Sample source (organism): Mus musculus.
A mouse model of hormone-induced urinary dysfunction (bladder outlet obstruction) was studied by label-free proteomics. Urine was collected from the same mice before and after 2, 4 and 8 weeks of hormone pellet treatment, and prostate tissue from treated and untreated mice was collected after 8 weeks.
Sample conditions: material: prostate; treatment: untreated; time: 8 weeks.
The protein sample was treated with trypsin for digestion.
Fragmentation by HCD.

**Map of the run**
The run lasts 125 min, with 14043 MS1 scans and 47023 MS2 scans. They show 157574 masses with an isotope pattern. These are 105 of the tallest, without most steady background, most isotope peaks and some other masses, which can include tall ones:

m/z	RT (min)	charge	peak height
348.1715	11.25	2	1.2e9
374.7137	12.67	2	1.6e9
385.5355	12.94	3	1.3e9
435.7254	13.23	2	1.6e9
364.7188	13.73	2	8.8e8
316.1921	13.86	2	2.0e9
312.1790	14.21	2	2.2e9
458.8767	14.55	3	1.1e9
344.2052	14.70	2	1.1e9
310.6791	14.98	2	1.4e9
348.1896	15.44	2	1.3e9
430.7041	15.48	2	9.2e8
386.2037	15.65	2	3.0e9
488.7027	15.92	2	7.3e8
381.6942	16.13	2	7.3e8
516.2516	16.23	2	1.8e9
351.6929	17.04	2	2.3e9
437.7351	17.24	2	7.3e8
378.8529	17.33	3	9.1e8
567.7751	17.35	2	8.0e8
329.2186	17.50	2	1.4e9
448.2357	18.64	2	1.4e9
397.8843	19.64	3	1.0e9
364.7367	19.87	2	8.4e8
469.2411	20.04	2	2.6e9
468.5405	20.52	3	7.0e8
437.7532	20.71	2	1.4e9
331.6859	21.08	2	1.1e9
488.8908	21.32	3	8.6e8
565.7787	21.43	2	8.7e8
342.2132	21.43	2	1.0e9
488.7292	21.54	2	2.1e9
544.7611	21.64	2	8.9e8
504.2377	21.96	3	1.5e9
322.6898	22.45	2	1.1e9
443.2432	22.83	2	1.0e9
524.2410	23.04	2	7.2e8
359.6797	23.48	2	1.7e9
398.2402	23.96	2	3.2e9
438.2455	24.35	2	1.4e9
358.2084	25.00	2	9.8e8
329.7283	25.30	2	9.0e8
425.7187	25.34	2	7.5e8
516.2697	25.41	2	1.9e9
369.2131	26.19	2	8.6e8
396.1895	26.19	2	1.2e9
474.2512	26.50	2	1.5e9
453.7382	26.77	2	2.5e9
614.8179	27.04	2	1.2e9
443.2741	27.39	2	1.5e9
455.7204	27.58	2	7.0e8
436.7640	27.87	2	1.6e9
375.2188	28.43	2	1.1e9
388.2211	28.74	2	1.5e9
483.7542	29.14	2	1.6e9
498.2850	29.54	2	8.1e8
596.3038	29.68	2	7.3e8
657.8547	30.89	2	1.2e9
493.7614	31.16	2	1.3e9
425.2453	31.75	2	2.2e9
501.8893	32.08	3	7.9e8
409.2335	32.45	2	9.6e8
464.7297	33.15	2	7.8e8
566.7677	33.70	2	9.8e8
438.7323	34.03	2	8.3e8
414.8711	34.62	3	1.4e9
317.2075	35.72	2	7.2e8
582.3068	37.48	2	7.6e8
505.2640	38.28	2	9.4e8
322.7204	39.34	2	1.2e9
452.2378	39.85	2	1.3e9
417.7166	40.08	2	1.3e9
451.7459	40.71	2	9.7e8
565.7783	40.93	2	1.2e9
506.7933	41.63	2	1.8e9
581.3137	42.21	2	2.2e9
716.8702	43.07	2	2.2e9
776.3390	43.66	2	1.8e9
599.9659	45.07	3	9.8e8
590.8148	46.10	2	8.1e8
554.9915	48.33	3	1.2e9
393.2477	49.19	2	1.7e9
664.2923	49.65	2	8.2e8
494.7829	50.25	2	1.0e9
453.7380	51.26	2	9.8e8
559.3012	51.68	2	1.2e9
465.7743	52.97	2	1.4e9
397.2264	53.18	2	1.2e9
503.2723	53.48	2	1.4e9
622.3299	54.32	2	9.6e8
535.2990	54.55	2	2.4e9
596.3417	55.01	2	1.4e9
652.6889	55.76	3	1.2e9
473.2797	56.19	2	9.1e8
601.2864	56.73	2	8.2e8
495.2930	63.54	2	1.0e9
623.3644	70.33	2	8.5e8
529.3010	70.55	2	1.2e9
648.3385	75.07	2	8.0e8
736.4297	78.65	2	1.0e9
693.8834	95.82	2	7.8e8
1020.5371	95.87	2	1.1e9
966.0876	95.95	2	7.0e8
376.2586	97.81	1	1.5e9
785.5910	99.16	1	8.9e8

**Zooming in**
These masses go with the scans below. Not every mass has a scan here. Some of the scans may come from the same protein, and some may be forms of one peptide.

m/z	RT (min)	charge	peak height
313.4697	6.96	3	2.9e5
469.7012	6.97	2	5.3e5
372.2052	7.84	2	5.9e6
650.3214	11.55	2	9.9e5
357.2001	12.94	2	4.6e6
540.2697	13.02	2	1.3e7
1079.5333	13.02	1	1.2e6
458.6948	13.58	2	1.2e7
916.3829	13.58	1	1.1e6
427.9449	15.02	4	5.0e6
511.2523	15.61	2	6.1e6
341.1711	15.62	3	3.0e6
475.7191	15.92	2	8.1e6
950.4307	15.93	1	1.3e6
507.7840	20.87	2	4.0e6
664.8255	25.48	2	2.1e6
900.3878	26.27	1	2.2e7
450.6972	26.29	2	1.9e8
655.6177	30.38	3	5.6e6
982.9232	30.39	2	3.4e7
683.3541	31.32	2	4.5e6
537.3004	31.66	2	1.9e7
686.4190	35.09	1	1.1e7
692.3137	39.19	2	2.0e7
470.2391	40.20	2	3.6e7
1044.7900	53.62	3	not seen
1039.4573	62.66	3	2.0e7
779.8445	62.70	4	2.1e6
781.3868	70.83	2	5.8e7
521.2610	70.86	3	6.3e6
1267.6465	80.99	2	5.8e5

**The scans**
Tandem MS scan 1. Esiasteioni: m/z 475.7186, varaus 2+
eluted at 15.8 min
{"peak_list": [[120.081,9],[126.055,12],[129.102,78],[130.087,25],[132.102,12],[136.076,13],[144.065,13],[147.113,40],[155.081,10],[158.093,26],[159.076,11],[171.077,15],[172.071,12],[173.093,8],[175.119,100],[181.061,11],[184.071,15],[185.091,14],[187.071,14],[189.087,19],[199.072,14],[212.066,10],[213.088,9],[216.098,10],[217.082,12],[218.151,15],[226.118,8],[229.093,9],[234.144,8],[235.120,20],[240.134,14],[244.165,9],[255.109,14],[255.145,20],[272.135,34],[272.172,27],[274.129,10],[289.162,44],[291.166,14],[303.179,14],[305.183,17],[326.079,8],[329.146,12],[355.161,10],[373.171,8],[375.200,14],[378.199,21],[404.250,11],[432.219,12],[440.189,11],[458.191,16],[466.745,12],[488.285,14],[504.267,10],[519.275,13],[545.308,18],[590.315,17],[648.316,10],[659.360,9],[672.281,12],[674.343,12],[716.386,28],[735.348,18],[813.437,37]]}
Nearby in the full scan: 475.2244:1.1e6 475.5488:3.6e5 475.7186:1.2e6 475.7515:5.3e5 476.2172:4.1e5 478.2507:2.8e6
Ranking:
1. M(ox)EELEAGR - 0.90
From: Galactokinase (Galk1, Q9R0N0)
Fragment matches:
158.093  y_1-NH3
175.119  y_1
213.088  b_2-CH4SO
303.179  y_3
432.219  y_4
545.308  y_5
674.343  y_6

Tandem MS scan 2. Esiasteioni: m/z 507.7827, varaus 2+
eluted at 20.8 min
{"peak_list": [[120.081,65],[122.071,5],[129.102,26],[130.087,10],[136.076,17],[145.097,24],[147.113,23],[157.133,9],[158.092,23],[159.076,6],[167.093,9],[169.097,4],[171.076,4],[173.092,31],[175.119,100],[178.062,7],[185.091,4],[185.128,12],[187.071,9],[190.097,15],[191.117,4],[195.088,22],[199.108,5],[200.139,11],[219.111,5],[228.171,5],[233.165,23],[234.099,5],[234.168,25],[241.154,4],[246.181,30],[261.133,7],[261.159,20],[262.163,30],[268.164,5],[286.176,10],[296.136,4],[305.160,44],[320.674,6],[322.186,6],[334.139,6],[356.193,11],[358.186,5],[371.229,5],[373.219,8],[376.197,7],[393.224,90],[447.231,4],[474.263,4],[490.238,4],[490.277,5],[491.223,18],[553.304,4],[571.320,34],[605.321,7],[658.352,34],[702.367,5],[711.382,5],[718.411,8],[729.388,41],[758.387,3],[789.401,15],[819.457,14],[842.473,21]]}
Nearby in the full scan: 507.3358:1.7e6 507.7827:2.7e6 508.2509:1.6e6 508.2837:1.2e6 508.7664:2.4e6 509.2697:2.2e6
Ranking:
1. TALASPTPTR - 0.99
From: Smoothelin (Smtn, Q921U8)
Fragment matches:
145.097  a_2
158.092  y_1-NH3
173.092  b_2
175.119  y_1
268.164  b_3-H2O
286.176  b_3
320.674  y_6-H2O++
356.193  y_3-NH3
373.219  y_3
474.263  y_4
553.304  y_5-H2O
571.320  y_5
658.352  y_6
711.382  y_7-H2O
729.388  y_7
842.473  y_8

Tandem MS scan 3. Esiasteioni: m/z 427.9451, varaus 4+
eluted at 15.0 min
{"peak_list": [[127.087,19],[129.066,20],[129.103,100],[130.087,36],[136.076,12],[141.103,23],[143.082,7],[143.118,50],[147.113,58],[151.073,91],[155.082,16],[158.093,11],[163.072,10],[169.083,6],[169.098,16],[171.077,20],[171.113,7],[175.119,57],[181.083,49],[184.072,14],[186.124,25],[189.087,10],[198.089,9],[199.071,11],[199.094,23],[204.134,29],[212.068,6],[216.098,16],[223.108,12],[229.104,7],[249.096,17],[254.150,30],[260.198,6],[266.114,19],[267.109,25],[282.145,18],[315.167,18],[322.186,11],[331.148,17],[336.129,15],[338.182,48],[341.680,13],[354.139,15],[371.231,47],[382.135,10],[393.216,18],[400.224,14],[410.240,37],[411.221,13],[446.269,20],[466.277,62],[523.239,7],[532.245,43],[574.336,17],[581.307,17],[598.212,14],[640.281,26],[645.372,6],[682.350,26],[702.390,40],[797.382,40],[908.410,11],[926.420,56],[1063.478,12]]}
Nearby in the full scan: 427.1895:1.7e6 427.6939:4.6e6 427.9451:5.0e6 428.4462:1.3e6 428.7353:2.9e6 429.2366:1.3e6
Ranking: no peptide assigned

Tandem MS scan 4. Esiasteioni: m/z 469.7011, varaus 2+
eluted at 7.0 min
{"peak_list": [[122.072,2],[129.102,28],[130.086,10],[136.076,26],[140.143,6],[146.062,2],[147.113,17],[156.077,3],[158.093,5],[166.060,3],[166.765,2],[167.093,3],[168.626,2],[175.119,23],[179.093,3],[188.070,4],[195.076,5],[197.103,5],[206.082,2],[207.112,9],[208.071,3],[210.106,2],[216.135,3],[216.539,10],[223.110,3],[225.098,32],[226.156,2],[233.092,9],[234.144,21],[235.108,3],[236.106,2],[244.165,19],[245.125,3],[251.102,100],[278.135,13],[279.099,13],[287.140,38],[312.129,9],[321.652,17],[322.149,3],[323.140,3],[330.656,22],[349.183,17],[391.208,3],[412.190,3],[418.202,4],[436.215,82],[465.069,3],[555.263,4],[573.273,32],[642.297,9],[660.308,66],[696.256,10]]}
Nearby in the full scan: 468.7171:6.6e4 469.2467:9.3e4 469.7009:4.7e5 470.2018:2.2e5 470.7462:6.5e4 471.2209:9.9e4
Ranking:
1. DYSHSSSR - 0.99
From: RNA binding motif protein, X-linked-like-1 (Rbmxl1, Q91VM5)
Fragment matches:
136.076  immonium Y
158.093  y_1-NH3
175.119  y_1
197.103  internal SH-CO
225.098  internal SH
245.125  y_2-NH3
251.102  a_2
278.135  y_5-H2O++
279.099  b_2
287.140  y_5++
312.129  internal SHS
321.652  y_6-H2O++
330.656  y_6++
349.183  y_3
412.190  y_7++
418.202  y_4-H2O
436.215  y_4
555.263  y_5-H2O
573.273  y_5
642.297  y_6-H2O
660.308  y_6

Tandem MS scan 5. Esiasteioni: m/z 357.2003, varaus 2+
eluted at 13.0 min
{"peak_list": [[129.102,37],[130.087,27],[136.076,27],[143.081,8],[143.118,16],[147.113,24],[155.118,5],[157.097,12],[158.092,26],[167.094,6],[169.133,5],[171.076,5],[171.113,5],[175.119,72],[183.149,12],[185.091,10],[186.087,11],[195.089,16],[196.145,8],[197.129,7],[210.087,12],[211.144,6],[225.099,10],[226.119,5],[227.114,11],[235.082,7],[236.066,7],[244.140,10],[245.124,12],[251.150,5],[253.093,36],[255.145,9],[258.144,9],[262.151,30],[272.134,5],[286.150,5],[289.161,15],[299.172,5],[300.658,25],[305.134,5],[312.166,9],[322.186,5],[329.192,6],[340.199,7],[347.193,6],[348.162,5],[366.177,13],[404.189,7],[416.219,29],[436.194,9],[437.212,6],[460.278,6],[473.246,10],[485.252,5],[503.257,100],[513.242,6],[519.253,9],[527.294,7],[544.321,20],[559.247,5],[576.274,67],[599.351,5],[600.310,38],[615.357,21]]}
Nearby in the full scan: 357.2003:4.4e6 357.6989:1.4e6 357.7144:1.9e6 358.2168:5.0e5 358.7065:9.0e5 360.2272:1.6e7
Ranking:
1. LPSSGPR - 0.95
From: Smoothelin (Smtn, Q921U8)
Fragment matches:
158.092  y_1-NH3
175.119  y_1
183.149  a_2
211.144  b_2
255.145  y_2-NH3
300.658  y_6++
312.166  y_3-NH3
329.192  y_3
503.257  y_5
600.310  y_6

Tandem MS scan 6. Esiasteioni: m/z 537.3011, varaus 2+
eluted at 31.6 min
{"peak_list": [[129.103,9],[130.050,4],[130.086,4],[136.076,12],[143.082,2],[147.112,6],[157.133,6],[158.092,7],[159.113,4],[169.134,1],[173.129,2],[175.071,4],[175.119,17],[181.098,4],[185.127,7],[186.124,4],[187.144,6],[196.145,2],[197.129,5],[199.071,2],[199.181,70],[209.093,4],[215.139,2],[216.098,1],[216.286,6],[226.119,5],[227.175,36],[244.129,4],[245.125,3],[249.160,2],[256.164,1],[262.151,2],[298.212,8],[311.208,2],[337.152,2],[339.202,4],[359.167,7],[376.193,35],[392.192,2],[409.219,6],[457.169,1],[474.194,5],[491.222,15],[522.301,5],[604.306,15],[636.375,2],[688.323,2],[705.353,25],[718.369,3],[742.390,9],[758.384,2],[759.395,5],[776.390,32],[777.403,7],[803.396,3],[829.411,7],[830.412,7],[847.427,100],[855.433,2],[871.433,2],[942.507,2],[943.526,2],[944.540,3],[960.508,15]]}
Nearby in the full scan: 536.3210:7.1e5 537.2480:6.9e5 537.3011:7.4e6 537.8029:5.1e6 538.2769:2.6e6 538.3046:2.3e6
Ranking:
1. ILAATIDNSR - 0.99
From: Keratin, type I cytoskeletal 15 (Krt15, Q61414) (or a close relative), a common contaminant
Fragment matches:
143.082  internal AA
157.133  internal LA-CO
158.092  y_1-NH3
175.119  y_1
185.127  internal LA
187.144  internal TI-CO
197.129  internal TI-H2O
199.181  a_2
215.139  internal TI
226.119  internal AAT-H2O
227.175  b_2
244.129  internal AAT
245.125  y_2-NH3
256.164  internal LAA
262.151  y_2
298.212  b_3
359.167  y_3-NH3
376.193  y_3
474.194  y_4-NH3
491.222  y_4
604.306  y_5
688.323  y_6-NH3
705.353  y_6
758.384  y_7-H2O
776.390  y_7
829.411  y_8-H2O
830.412  y_8-H2O M+1
847.427  y_8
942.507  y_9-H2O
960.508  y_9

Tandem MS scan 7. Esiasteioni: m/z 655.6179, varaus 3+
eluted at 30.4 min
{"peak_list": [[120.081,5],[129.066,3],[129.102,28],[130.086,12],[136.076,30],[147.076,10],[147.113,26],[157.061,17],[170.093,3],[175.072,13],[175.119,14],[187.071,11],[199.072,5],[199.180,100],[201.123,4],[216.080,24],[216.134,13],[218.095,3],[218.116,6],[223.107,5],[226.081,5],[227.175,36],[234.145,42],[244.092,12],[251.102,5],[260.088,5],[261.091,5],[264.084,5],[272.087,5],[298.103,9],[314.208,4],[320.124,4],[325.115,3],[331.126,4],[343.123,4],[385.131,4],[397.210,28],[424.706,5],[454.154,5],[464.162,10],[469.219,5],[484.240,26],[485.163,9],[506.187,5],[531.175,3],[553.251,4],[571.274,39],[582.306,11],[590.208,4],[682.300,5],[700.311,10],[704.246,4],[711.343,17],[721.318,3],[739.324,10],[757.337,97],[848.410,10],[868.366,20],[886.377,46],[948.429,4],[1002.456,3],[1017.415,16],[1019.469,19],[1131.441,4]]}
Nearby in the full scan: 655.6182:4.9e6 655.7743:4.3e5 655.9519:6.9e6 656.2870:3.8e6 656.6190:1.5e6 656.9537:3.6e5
Ranking:
1. IISSSSDGSNMEGESSYSK - 0.99
From: Seminal vesicle secretory protein 4 (Svs4, P18419)
Fragment matches:
129.102  y_1-H2O
130.086  y_1-NH3
136.076  immonium Y
147.076  internal SS-CO
147.113  y_1
157.061  internal SS-H2O
175.072  internal SS
187.071  internal EG
199.180  a_2
201.123  internal IS
216.134  y_2-H2O
223.107  internal SY-CO
227.175  b_2
234.145  y_2
251.102  internal SY
260.088  internal SDG
261.091  internal ME
314.208  b_3
397.210  y_3
484.240  y_4
571.274  y_5
682.300  y_6-H2O
700.311  y_6
739.324  y_7-H2O
757.337  y_7
868.366  y_8-H2O
886.377  y_8
948.429  b_10
1017.415  y_9

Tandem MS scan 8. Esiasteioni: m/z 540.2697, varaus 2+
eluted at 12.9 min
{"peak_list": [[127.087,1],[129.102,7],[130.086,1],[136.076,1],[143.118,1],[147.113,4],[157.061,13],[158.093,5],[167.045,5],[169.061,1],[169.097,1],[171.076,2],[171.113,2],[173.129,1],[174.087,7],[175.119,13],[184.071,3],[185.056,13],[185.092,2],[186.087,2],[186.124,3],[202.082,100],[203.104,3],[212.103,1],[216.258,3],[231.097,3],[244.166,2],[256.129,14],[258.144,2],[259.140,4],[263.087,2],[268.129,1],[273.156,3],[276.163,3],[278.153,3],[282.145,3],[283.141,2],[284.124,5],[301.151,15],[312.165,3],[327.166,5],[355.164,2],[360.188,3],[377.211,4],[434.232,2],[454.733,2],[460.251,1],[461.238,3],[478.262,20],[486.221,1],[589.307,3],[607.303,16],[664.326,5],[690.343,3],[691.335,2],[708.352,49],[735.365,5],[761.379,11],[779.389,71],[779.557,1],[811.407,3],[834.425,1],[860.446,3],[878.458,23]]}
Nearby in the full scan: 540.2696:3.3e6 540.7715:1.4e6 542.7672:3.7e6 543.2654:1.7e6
Ranking:
1. SNVATETTTR - 0.99
From: Smoothelin (Smtn, Q921U8)
Fragment matches:
143.118  internal VA-CO
158.093  y_1-NH3
171.113  internal VA
174.087  a_2
175.119  y_1
184.071  b_2-H2O
185.056  b_2-NH3
185.092  internal TT-H2O
202.082  b_2
203.104  internal TT
231.097  internal TE
259.140  y_2-NH3
273.156  a_3
276.163  y_2
283.141  b_3-H2O
284.124  b_3-NH3
301.151  b_3
355.164  b_4-NH3
360.188  y_3-NH3
377.211  y_3
460.251  y_4-H2O
461.238  y_4-NH3
478.262  y_4
607.303  y_5
690.343  y_6-H2O
708.352  y_6
761.379  y_7-H2O
779.389  y_7
860.446  y_8-H2O
878.458  y_8

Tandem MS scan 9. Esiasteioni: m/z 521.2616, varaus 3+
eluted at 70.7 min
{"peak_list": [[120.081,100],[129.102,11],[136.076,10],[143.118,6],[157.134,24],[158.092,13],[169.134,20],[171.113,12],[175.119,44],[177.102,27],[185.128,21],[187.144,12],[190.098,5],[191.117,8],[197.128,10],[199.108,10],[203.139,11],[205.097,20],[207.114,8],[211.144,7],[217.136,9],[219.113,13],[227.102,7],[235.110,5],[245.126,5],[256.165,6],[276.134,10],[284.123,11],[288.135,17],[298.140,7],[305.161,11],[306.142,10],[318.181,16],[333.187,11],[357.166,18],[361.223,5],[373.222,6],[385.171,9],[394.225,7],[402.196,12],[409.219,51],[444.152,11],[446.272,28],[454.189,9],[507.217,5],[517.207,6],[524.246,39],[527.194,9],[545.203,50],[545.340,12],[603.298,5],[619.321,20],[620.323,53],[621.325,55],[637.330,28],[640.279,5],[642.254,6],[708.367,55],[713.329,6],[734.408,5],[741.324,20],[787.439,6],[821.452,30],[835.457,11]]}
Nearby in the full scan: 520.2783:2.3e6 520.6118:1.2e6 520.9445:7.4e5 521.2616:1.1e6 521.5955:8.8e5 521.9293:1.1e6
Ranking:
1. TPADC(cam)PVIAIDSFR - 0.99
From: Endoplasmic reticulum resident protein 44 (Erp44, Q9D1Q6)
Fragment matches:
120.081  immonium F
158.092  y_1-NH3
169.134  internal PV-CO
171.113  a_2
175.119  y_1
197.128  internal PV
199.108  b_2
207.114  internal SF-CO
235.110  internal SF
284.123  internal PAD
305.161  y_2-NH3
385.171  b_4
409.219  y_3
444.152  internal PADC(cam)
507.217  y_4-NH3
517.207  a_5
524.246  y_4
527.194  b_5-H2O
545.203  b_5
619.321  y_5-H2O
637.330  y_5
640.279  internal PADC(cam)PV
642.254  b_6
708.367  y_6
713.329  a_7
741.324  b_7
821.452  y_7
Likely co-fragmented peptide: LAAVDATMNQVLASR, 3+, precursor 520.61. Ions: b_2 185.128, b_3 256.165, y_3 333.187, y_4 446.272, y_5 545.340, y_7 787.439

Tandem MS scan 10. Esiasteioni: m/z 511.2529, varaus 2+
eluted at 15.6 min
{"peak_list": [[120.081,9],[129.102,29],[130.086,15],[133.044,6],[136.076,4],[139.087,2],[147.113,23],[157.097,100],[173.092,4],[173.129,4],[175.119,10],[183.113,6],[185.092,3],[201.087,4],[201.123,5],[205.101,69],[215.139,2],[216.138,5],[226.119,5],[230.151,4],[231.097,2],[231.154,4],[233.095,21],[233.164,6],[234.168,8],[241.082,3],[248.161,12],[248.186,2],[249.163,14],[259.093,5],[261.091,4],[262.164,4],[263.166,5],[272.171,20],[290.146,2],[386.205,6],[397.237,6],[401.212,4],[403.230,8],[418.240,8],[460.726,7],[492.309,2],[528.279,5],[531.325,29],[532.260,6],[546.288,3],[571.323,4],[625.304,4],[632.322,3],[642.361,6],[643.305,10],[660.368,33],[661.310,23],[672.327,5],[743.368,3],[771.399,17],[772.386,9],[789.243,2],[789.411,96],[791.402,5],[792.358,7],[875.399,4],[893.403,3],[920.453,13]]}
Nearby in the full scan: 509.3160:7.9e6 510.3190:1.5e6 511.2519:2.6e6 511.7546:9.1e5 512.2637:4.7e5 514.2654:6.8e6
Ranking:
1. TMEEIRDK - 0.99
From: Keratin, type I cytoskeletal 15 (Krt15, Q61414) (or a close relative), a common contaminant
Fragment matches:
129.102  y_1-H2O
130.086  y_1-NH3
147.113  y_1
205.101  a_2
231.097  internal EE-CO
233.095  b_2
241.082  internal EE-H2O
259.093  internal EE
261.091  internal ME
386.205  y_6-H2O++
401.212  y_3-NH3
418.240  y_3
460.726  y_7++
528.279  internal EEIR
531.325  y_4
642.361  y_5-H2O
660.368  y_5
771.399  y_6-H2O
772.386  y_6-NH3
789.411  y_6
875.399  b_7
920.453  y_7

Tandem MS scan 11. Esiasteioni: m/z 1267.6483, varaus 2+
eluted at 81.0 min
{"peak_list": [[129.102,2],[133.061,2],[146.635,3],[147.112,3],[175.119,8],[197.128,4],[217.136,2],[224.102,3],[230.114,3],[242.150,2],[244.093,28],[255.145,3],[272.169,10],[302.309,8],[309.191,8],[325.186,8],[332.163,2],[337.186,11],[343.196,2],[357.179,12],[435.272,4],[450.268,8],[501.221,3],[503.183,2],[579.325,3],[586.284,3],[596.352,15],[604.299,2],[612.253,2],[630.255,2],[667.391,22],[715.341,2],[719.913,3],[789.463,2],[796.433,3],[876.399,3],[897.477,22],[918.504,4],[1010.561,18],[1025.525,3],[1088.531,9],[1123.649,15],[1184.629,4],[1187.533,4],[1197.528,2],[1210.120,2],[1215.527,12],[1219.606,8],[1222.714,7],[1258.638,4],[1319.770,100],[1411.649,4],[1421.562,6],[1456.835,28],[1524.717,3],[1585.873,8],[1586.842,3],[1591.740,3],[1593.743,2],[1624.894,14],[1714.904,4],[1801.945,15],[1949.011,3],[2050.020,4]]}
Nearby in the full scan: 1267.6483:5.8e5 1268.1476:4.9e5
Ranking:
1. DQLQTFSEEHPVLLTEAPLNPR - 0.99
From: Alpha-centractin (Actr1a, P61164)
Fragment matches:
175.119  y_1
197.128  internal PV
230.114  internal QT
242.150  internal QL
244.093  b_2
255.145  y_2-NH3
272.169  y_2
325.186  internal PLN
343.196  internal LQT
357.179  b_3
579.325  y_5-NH3
586.284  b_5
596.352  y_5
667.391  y_6
715.341  b_6-H2O
719.913  y_13-H2O++
796.433  y_7
897.477  y_8
1010.561  y_9
1025.525  y_18++
1123.649  y_10
1187.533  a_10
1197.528  b_10-H2O
1210.120  y_21++
1215.527  b_10
1222.714  y_11
1258.638  p-H2O++
1319.770  y_12
1411.649  b_12
1456.835  y_13
1524.717  b_13
1585.873  y_14
1714.904  y_15
1801.945  y_16
1949.011  y_17

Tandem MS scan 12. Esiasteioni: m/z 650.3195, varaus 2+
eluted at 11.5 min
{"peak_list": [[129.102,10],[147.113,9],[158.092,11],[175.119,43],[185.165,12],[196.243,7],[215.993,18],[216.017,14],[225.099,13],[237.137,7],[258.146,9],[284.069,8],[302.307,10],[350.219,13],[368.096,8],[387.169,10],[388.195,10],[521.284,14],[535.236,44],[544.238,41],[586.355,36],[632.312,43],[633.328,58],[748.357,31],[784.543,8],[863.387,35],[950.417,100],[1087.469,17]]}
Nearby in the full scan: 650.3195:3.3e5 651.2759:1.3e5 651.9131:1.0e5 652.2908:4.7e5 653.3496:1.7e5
Ranking:
1. LVHSN(deam)DGTQTAR - 0.99
From: Smoothelin (Smtn, Q921U8)
Fragment matches:
158.092  y_1-NH3
175.119  y_1
185.165  a_2
225.099  internal HS
350.219  b_3
535.236  y_10-H2O++
544.238  y_10++
633.328  y_6
748.357  y_7
863.387  y_8
950.417  y_9
1087.469  y_10

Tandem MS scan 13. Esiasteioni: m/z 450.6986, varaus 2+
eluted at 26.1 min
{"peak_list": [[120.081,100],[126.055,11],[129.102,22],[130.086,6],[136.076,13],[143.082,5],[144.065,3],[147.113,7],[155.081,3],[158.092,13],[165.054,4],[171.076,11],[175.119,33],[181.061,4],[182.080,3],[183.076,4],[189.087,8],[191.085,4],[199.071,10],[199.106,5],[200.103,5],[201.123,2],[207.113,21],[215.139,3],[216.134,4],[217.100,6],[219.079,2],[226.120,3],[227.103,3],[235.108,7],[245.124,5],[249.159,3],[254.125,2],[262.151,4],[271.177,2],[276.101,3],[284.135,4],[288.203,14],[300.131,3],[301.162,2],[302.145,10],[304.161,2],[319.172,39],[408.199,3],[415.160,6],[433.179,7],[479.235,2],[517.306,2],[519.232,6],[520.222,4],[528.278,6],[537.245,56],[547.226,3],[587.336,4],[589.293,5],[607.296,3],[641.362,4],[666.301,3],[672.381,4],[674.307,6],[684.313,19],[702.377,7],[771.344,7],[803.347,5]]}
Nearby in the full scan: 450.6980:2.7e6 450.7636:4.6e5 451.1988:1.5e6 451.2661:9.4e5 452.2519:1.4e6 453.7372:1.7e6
Ranking:
1. ESFSMGSR - 0.99
From: Seminal vesicle secretory protein 4 (Svs4, P18419)
Fragment matches:
120.081  immonium F
158.092  y_1-NH3
175.119  y_1
189.087  a_2
191.085  internal SM-CO
199.071  b_2-H2O
207.113  internal SF-CO
217.100  y_4-NH3++
219.079  internal SM
235.108  internal SF
245.124  y_2-NH3
262.151  y_2
276.101  internal SMG
301.162  y_3-H2O
302.145  y_3-NH3
319.172  y_3
519.232  y_5-H2O
520.222  y_5-NH3
537.245  y_5
666.301  y_6-H2O
684.313  y_6
771.344  y_7

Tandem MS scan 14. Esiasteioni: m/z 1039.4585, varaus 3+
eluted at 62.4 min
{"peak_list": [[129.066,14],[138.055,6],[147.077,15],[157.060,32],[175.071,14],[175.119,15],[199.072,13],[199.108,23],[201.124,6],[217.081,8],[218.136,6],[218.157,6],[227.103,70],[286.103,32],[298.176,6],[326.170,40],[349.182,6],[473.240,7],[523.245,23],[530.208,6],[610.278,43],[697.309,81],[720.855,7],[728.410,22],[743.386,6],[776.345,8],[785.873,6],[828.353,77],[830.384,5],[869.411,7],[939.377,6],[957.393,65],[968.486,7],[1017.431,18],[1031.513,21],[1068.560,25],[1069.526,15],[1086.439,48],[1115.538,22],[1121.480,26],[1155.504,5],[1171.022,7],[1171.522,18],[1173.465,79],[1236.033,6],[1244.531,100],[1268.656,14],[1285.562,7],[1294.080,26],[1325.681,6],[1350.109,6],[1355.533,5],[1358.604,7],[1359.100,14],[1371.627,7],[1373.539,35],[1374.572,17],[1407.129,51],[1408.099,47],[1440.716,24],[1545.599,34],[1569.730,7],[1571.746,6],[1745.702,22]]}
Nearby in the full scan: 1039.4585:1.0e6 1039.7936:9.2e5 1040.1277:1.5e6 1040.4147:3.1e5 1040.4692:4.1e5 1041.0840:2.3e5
Ranking:
1. SSEPEVFVRPQDSIGDEASEEMSSSSSSR - 0.99
From: Seminal vesicle secretory protein 4 (Svs4, P18419)
Fragment matches:
147.077  a_2
157.060  b_2-H2O
175.071  b_2
175.119  y_1
199.072  internal SE-H2O
199.108  internal EP-CO
201.124  internal SI
217.081  internal SE
227.103  internal EP
286.103  b_3-H2O
326.170  internal PEV
349.182  y_3
473.240  internal PEVF
523.245  y_5
530.208  b_5
610.278  y_6
697.309  y_7
728.410  internal PEVFVR
776.345  b_7
828.353  y_8
939.377  y_9-H2O
957.393  y_9
1031.513  b_9
1086.439  y_10
1121.480  y_21++
1171.022  y_22++
1171.522  y_22++ M+1
1173.465  y_11
1236.033  y_23-NH3++
1285.562  y_24-NH3++
1294.080  y_24++
1355.533  y_13-H2O
1358.604  y_25++
1359.100  y_25++ M+1
1373.539  y_13
1407.129  y_26++
1545.599  y_15
1745.702  y_17

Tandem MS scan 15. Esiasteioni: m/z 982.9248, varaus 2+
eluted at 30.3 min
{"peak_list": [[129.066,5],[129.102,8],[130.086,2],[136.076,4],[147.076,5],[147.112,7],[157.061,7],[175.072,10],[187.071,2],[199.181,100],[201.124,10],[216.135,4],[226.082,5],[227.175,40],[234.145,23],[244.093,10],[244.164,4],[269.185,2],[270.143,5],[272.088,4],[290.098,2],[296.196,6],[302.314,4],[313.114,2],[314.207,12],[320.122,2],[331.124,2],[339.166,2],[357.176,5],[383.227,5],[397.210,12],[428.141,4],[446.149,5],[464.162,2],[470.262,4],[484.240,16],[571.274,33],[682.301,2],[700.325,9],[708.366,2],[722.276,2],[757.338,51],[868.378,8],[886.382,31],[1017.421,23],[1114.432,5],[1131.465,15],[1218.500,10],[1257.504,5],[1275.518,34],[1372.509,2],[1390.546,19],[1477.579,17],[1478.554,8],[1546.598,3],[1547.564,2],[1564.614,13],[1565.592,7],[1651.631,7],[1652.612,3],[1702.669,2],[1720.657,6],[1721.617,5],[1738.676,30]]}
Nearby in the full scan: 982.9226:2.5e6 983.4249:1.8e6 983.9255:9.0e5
The same neutral mass as scan 7, in a different charge state and at about the same time. Shared peaks include scan 7's y_2, y_3, y_4, y_5, y_6, y_7, y_8 and y_9.
Ranking:
1. IISSSSDGSNMEGESSYSK - 0.99
From: Seminal vesicle secretory protein 4 (Svs4, P18419)
Fragment matches:
129.102  y_1-H2O
130.086  y_1-NH3
136.076  immonium Y
147.076  internal SS-CO
147.112  y_1
157.061  internal SS-H2O
175.072  internal SS
187.071  internal EG
199.181  a_2
201.124  internal IS
216.135  y_2-H2O
227.175  b_2
234.145  y_2
272.088  internal SSD-H2O
290.098  internal SSD
296.196  b_3-H2O
314.207  b_3
383.227  b_4-H2O
397.210  y_3
470.262  b_5-H2O
484.240  y_4
571.274  y_5
682.301  y_6-H2O
700.325  y_6
757.338  y_7
868.378  y_8-H2O
886.382  y_8
1017.421  y_9
1114.432  y_10-NH3
1131.465  y_10
1218.500  y_11
1257.504  y_12-H2O
1275.518  y_12
1390.546  y_13
1477.579  y_14
1546.598  y_15-H2O
1564.614  y_15
1651.631  y_16
1720.657  y_17-H2O
1738.676  y_17

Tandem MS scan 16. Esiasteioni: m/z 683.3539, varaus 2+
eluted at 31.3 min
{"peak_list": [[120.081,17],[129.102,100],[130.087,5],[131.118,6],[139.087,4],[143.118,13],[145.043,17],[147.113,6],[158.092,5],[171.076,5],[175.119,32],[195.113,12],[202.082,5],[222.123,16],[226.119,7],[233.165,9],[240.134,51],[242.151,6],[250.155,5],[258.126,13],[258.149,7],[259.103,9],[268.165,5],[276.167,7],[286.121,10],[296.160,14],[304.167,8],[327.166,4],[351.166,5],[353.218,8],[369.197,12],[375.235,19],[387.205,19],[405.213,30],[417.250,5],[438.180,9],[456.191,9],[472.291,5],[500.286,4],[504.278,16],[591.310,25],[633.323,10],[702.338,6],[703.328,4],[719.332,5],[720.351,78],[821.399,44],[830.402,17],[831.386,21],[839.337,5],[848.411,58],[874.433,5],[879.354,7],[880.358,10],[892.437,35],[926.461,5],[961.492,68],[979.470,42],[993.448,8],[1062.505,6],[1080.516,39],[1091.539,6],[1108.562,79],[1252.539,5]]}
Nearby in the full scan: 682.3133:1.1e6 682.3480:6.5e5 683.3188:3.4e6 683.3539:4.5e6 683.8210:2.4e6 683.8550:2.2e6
Ranking:
1. EKFLQSEETVR - 0.99
From: Seminal vesicle secretory protein 4 (Svs4, P18419)
Fragment matches:
120.081  immonium F
158.092  y_1-NH3
175.119  y_1
240.134  b_2-H2O
242.151  internal LQ
375.235  y_3
387.205  b_3-H2O
405.213  b_3
500.286  b_4-H2O
504.278  y_4
633.323  y_5
702.338  y_6-H2O
703.328  y_6-NH3
720.351  y_6
830.402  y_7-H2O
831.386  y_7-NH3
848.411  y_7
961.492  y_8
1091.539  y_9-NH3
1108.562  y_9

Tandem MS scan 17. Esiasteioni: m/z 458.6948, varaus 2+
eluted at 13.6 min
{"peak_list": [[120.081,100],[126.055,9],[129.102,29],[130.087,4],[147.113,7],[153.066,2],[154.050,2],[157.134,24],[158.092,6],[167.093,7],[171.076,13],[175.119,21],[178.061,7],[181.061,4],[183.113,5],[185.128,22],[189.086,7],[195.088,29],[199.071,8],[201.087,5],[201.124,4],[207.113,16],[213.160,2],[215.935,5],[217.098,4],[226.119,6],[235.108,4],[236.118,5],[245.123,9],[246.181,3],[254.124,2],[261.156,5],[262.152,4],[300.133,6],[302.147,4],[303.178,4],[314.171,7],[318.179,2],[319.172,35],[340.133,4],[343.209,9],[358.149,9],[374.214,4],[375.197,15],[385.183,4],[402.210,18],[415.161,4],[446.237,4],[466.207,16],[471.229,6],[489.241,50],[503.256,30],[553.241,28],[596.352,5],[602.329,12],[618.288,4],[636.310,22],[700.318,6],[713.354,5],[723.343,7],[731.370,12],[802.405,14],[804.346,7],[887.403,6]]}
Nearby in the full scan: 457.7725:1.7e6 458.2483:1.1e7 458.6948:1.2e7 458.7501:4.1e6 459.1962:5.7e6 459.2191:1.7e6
Compared with scan 13, the neutral mass is about 15.99 Da heavier. Recurring here: that scan's y_1, y_2 and y_3. Shifted by that mass: scan 13's y_5 to 553.241.
Ranking:
1. ESFSM(ox)GSR - 0.99
From: Seminal vesicle secretory protein 4 (Svs4, P18419)
Fragment matches:
120.081  immonium F
158.092  y_1-NH3
175.119  y_1
189.086  a_2
199.071  b_2-H2O
245.123  y_2-NH3
262.152  y_2
302.147  y_3-NH3
319.172  y_3
402.210  y_4-CH4SO
466.207  y_4
489.241  y_5-CH4SO
553.241  y_5
636.310  y_6-CH4SO
723.343  y_7-CH4SO
Likely co-fragmented peptide: IAEVGAGGNK, 2+, precursor 458.25. Ions: y_1 147.113, b_2 185.128, y_2 261.156, b_3 314.171, y_3 318.179, y_4 375.197, y_5 446.237, y_6 503.256, y_7 602.329, y_8 731.370, y_9 802.405

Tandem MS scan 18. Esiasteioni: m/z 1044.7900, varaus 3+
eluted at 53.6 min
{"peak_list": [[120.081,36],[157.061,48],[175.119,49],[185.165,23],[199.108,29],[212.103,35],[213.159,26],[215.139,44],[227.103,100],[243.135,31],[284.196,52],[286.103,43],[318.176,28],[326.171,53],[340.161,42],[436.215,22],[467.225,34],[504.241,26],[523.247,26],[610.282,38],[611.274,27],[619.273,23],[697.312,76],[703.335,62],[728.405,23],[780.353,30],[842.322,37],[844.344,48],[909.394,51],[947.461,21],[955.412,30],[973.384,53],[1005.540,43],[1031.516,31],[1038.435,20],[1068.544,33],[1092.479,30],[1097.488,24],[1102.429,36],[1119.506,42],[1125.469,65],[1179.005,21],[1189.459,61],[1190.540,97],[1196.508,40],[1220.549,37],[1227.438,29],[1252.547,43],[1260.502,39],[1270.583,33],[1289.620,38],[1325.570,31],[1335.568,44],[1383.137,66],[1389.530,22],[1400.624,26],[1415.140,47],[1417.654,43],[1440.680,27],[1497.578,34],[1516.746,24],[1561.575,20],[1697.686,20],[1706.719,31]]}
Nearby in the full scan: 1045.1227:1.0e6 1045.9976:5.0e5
Against scan 14, the neutral mass is about 15.99 Da heavier. The peaks in common include scan 14's b_9, y_1, y_5, y_6 and y_7. Shifted by that mass: scan 14's y_8 to 844.344, y_9 to 973.384, y_10 to 1102.429, y_11 to 1189.459, y_13 to 1389.530.
Ranking:
1. SSEPEVFVRPQDSIGDEASEEM(ox)SSSSSSR - 0.99
From: Seminal vesicle secretory protein 4 (Svs4, P18419)
Fragment matches:
120.081  immonium F
157.061  b_2-H2O
175.119  y_1
286.103  b_3-H2O
326.171  internal PEV
436.215  y_4
523.247  y_5
610.282  y_6
611.274  b_6-H2O
697.312  y_7
728.405  internal PEVFVR
780.353  y_8-CH4SO
844.344  y_8
909.394  y_9-CH4SO
973.384  y_9
1031.516  b_9
1038.435  y_10-CH4SO
1102.429  y_10
1125.469  y_11-CH4SO
1179.005  y_22++
1189.459  y_11
1196.508  y_12-CH4SO
1220.549  y_23-CH4SO++
1252.547  y_23++
1260.502  y_12
1383.137  y_26-CH4SO++
1389.530  y_13
1415.140  y_26++
1440.680  b_13-H2O
1561.575  y_15
Likely co-fragmented peptide: VLAVNQENEHLMEDYER, 2+, precursor 1044.98. Ions: b_2 213.159, b_3 284.196, y_3 467.225, y_8 1092.479, y_10 1335.568

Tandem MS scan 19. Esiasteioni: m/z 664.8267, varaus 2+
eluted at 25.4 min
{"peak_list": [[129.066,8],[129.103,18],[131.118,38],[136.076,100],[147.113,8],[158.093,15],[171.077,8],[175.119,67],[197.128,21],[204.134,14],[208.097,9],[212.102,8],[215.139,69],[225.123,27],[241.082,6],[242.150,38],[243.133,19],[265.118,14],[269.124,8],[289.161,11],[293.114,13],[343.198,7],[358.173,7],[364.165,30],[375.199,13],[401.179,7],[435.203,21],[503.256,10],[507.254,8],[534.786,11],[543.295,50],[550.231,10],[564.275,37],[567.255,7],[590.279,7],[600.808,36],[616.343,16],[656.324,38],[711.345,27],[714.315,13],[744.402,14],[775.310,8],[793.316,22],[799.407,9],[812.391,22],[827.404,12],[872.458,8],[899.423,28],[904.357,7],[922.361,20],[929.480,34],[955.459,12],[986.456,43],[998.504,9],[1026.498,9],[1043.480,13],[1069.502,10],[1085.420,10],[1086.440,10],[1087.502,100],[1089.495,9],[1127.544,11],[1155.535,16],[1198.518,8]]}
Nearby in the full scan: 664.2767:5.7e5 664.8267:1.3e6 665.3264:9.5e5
Ranking:
1. LQTSSTFGGSSTR - 0.99
From: Keratin, type I cytoskeletal 15 (Krt15, Q61414) (or a close relative), a common contaminant
Fragment matches:
158.093  y_1-NH3
175.119  y_1
225.123  b_2-NH3
242.150  b_2
343.198  b_3
507.254  y_5
564.275  y_6
711.345  y_7
812.391  y_8
899.423  y_9
986.456  y_10
1069.502  y_11-H2O
1087.502  y_11

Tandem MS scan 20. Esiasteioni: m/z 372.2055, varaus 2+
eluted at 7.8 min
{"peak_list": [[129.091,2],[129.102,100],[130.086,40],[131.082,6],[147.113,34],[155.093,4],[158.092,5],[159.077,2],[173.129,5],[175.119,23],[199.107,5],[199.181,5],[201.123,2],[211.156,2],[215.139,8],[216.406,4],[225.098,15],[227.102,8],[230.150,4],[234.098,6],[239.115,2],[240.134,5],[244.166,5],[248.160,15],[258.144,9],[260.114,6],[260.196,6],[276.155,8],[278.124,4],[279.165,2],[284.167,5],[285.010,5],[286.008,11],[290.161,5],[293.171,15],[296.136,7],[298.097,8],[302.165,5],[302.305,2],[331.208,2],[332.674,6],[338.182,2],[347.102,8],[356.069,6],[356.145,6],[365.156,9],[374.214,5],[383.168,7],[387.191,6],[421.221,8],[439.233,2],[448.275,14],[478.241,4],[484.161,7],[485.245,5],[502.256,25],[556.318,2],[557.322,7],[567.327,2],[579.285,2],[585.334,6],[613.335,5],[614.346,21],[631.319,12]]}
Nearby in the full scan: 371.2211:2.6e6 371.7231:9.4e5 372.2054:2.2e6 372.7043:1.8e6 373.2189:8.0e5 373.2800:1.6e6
Ranking:
1. GTHSLTK - 0.99
From: Cystatin-C (Cst3, P21460)
Fragment matches:
129.102  y_1-H2O
130.086  y_1-NH3
131.082  a_2
147.113  y_1
159.077  b_2
230.150  y_2-H2O
248.160  y_2
278.124  b_3-H2O
284.167  y_5-H2O++
293.171  y_5++
296.136  b_3
338.182  internal HSL
365.156  b_4-H2O
383.168  b_4
439.233  internal THSL
448.275  y_4
478.241  b_5-H2O
567.327  y_5-H2O
579.285  b_6-H2O
585.334  y_5

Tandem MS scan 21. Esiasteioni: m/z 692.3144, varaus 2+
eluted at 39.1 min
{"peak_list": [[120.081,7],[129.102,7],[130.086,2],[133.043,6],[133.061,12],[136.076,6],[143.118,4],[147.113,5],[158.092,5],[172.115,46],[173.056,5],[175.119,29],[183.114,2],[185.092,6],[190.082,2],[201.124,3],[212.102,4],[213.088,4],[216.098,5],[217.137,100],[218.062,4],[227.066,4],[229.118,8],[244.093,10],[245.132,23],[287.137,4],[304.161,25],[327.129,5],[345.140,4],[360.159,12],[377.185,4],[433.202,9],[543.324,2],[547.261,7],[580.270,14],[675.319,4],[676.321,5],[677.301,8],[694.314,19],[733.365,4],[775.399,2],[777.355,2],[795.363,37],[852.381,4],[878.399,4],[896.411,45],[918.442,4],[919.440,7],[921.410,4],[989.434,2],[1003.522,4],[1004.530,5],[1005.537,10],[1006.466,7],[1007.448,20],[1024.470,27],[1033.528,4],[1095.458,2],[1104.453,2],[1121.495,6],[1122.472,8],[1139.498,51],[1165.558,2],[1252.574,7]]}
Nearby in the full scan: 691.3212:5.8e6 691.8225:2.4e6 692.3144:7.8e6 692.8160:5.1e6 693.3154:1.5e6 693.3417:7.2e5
Ranking:
1. MLDQTTNFEER - 0.99
From: Smoothelin (Smtn, Q921U8)
Fragment matches:
120.081  immonium F
158.092  y_1-NH3
175.119  y_1
201.124  internal LD-CO
216.098  internal TN
217.137  a_2
229.118  internal LD
244.093  internal DQ
245.132  b_2
287.137  y_2-NH3
304.161  y_2
327.129  internal DQT-H2O
345.140  internal DQT
360.159  b_3
433.202  y_3
580.270  y_4
694.314  y_5
777.355  y_6-H2O
795.363  y_6
878.399  y_7-H2O
896.411  y_7
1006.466  y_8-H2O
1007.448  y_8-NH3
1024.470  y_8
1121.495  y_9-H2O
1122.472  y_9-NH3
1139.498  y_9
1252.574  y_10

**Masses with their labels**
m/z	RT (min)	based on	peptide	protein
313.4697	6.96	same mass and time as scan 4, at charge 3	DYSHSSSR	Rbmxl1
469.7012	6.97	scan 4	DYSHSSSR	Rbmxl1
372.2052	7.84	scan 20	GTHSLTK	Cst3
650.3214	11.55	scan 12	LVHSN(deam)DGTQTAR	Smtn
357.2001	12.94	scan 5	LPSSGPR	Smtn
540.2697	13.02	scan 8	SNVATETTTR	Smtn
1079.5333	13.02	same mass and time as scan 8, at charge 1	SNVATETTTR	Smtn
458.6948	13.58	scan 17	ESFSM(ox)GSR	Svs4
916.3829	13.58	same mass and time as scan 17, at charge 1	ESFSM(ox)GSR	Svs4
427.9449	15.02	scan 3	not assigned	-
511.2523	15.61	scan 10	TMEEIRDK	Krt15 (or a close relative), a contaminant
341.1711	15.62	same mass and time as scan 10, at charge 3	TMEEIRDK	Krt15 (or a close relative), a contaminant
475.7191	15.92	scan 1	M(ox)EELEAGR	Galk1
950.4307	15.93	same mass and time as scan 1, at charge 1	M(ox)EELEAGR	Galk1
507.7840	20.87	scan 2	TALASPTPTR	Smtn
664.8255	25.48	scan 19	LQTSSTFGGSSTR	Krt15 (or a close relative), a contaminant
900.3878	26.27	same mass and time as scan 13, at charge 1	ESFSMGSR	Svs4
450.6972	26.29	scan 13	ESFSMGSR	Svs4
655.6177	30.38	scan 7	IISSSSDGSNMEGESSYSK	Svs4
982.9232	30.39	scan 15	IISSSSDGSNMEGESSYSK	Svs4
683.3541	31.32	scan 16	EKFLQSEETVR	Svs4
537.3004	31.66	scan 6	ILAATIDNSR	Krt15 (or a close relative), a contaminant
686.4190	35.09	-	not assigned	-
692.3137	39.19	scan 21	MLDQTTNFEER	Smtn
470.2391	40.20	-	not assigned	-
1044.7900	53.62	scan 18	SSEPEVFVRPQDSIGDEASEEM(ox)SSSSSSR	Svs4
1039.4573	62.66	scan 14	SSEPEVFVRPQDSIGDEASEEMSSSSSSR	Svs4
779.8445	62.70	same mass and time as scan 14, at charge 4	SSEPEVFVRPQDSIGDEASEEMSSSSSSR	Svs4
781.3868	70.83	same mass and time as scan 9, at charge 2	TPADC(cam)PVIAIDSFR	Erp44
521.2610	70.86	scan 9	TPADC(cam)PVIAIDSFR	Erp44
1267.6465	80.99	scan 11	DQLQTFSEEHPVLLTEAPLNPR	Actr1a

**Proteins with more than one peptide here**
- Scans 2, 5, 8, 12 and 21: 5 peptides of Smoothelin (Smtn, Q921U8). These scans cover residues 136-142, 353-362, 593-603, 641-650 and 670-681 of its 923 residues.
- Scans 6, 10 and 19: 3 peptides of Keratin, type I cytoskeletal 15 (Krt15, Q61414), a common contaminant. These scans cover residues 6-18 and 152-169 of its 452 residues.
- Scans 7, 13, 14, 15, 16, 17 and 18: 4 peptides of Seminal vesicle secretory protein 4 (Svs4, P18419). These scans cover residues 26-44, 50-78 and 83-101 of its 113 residues.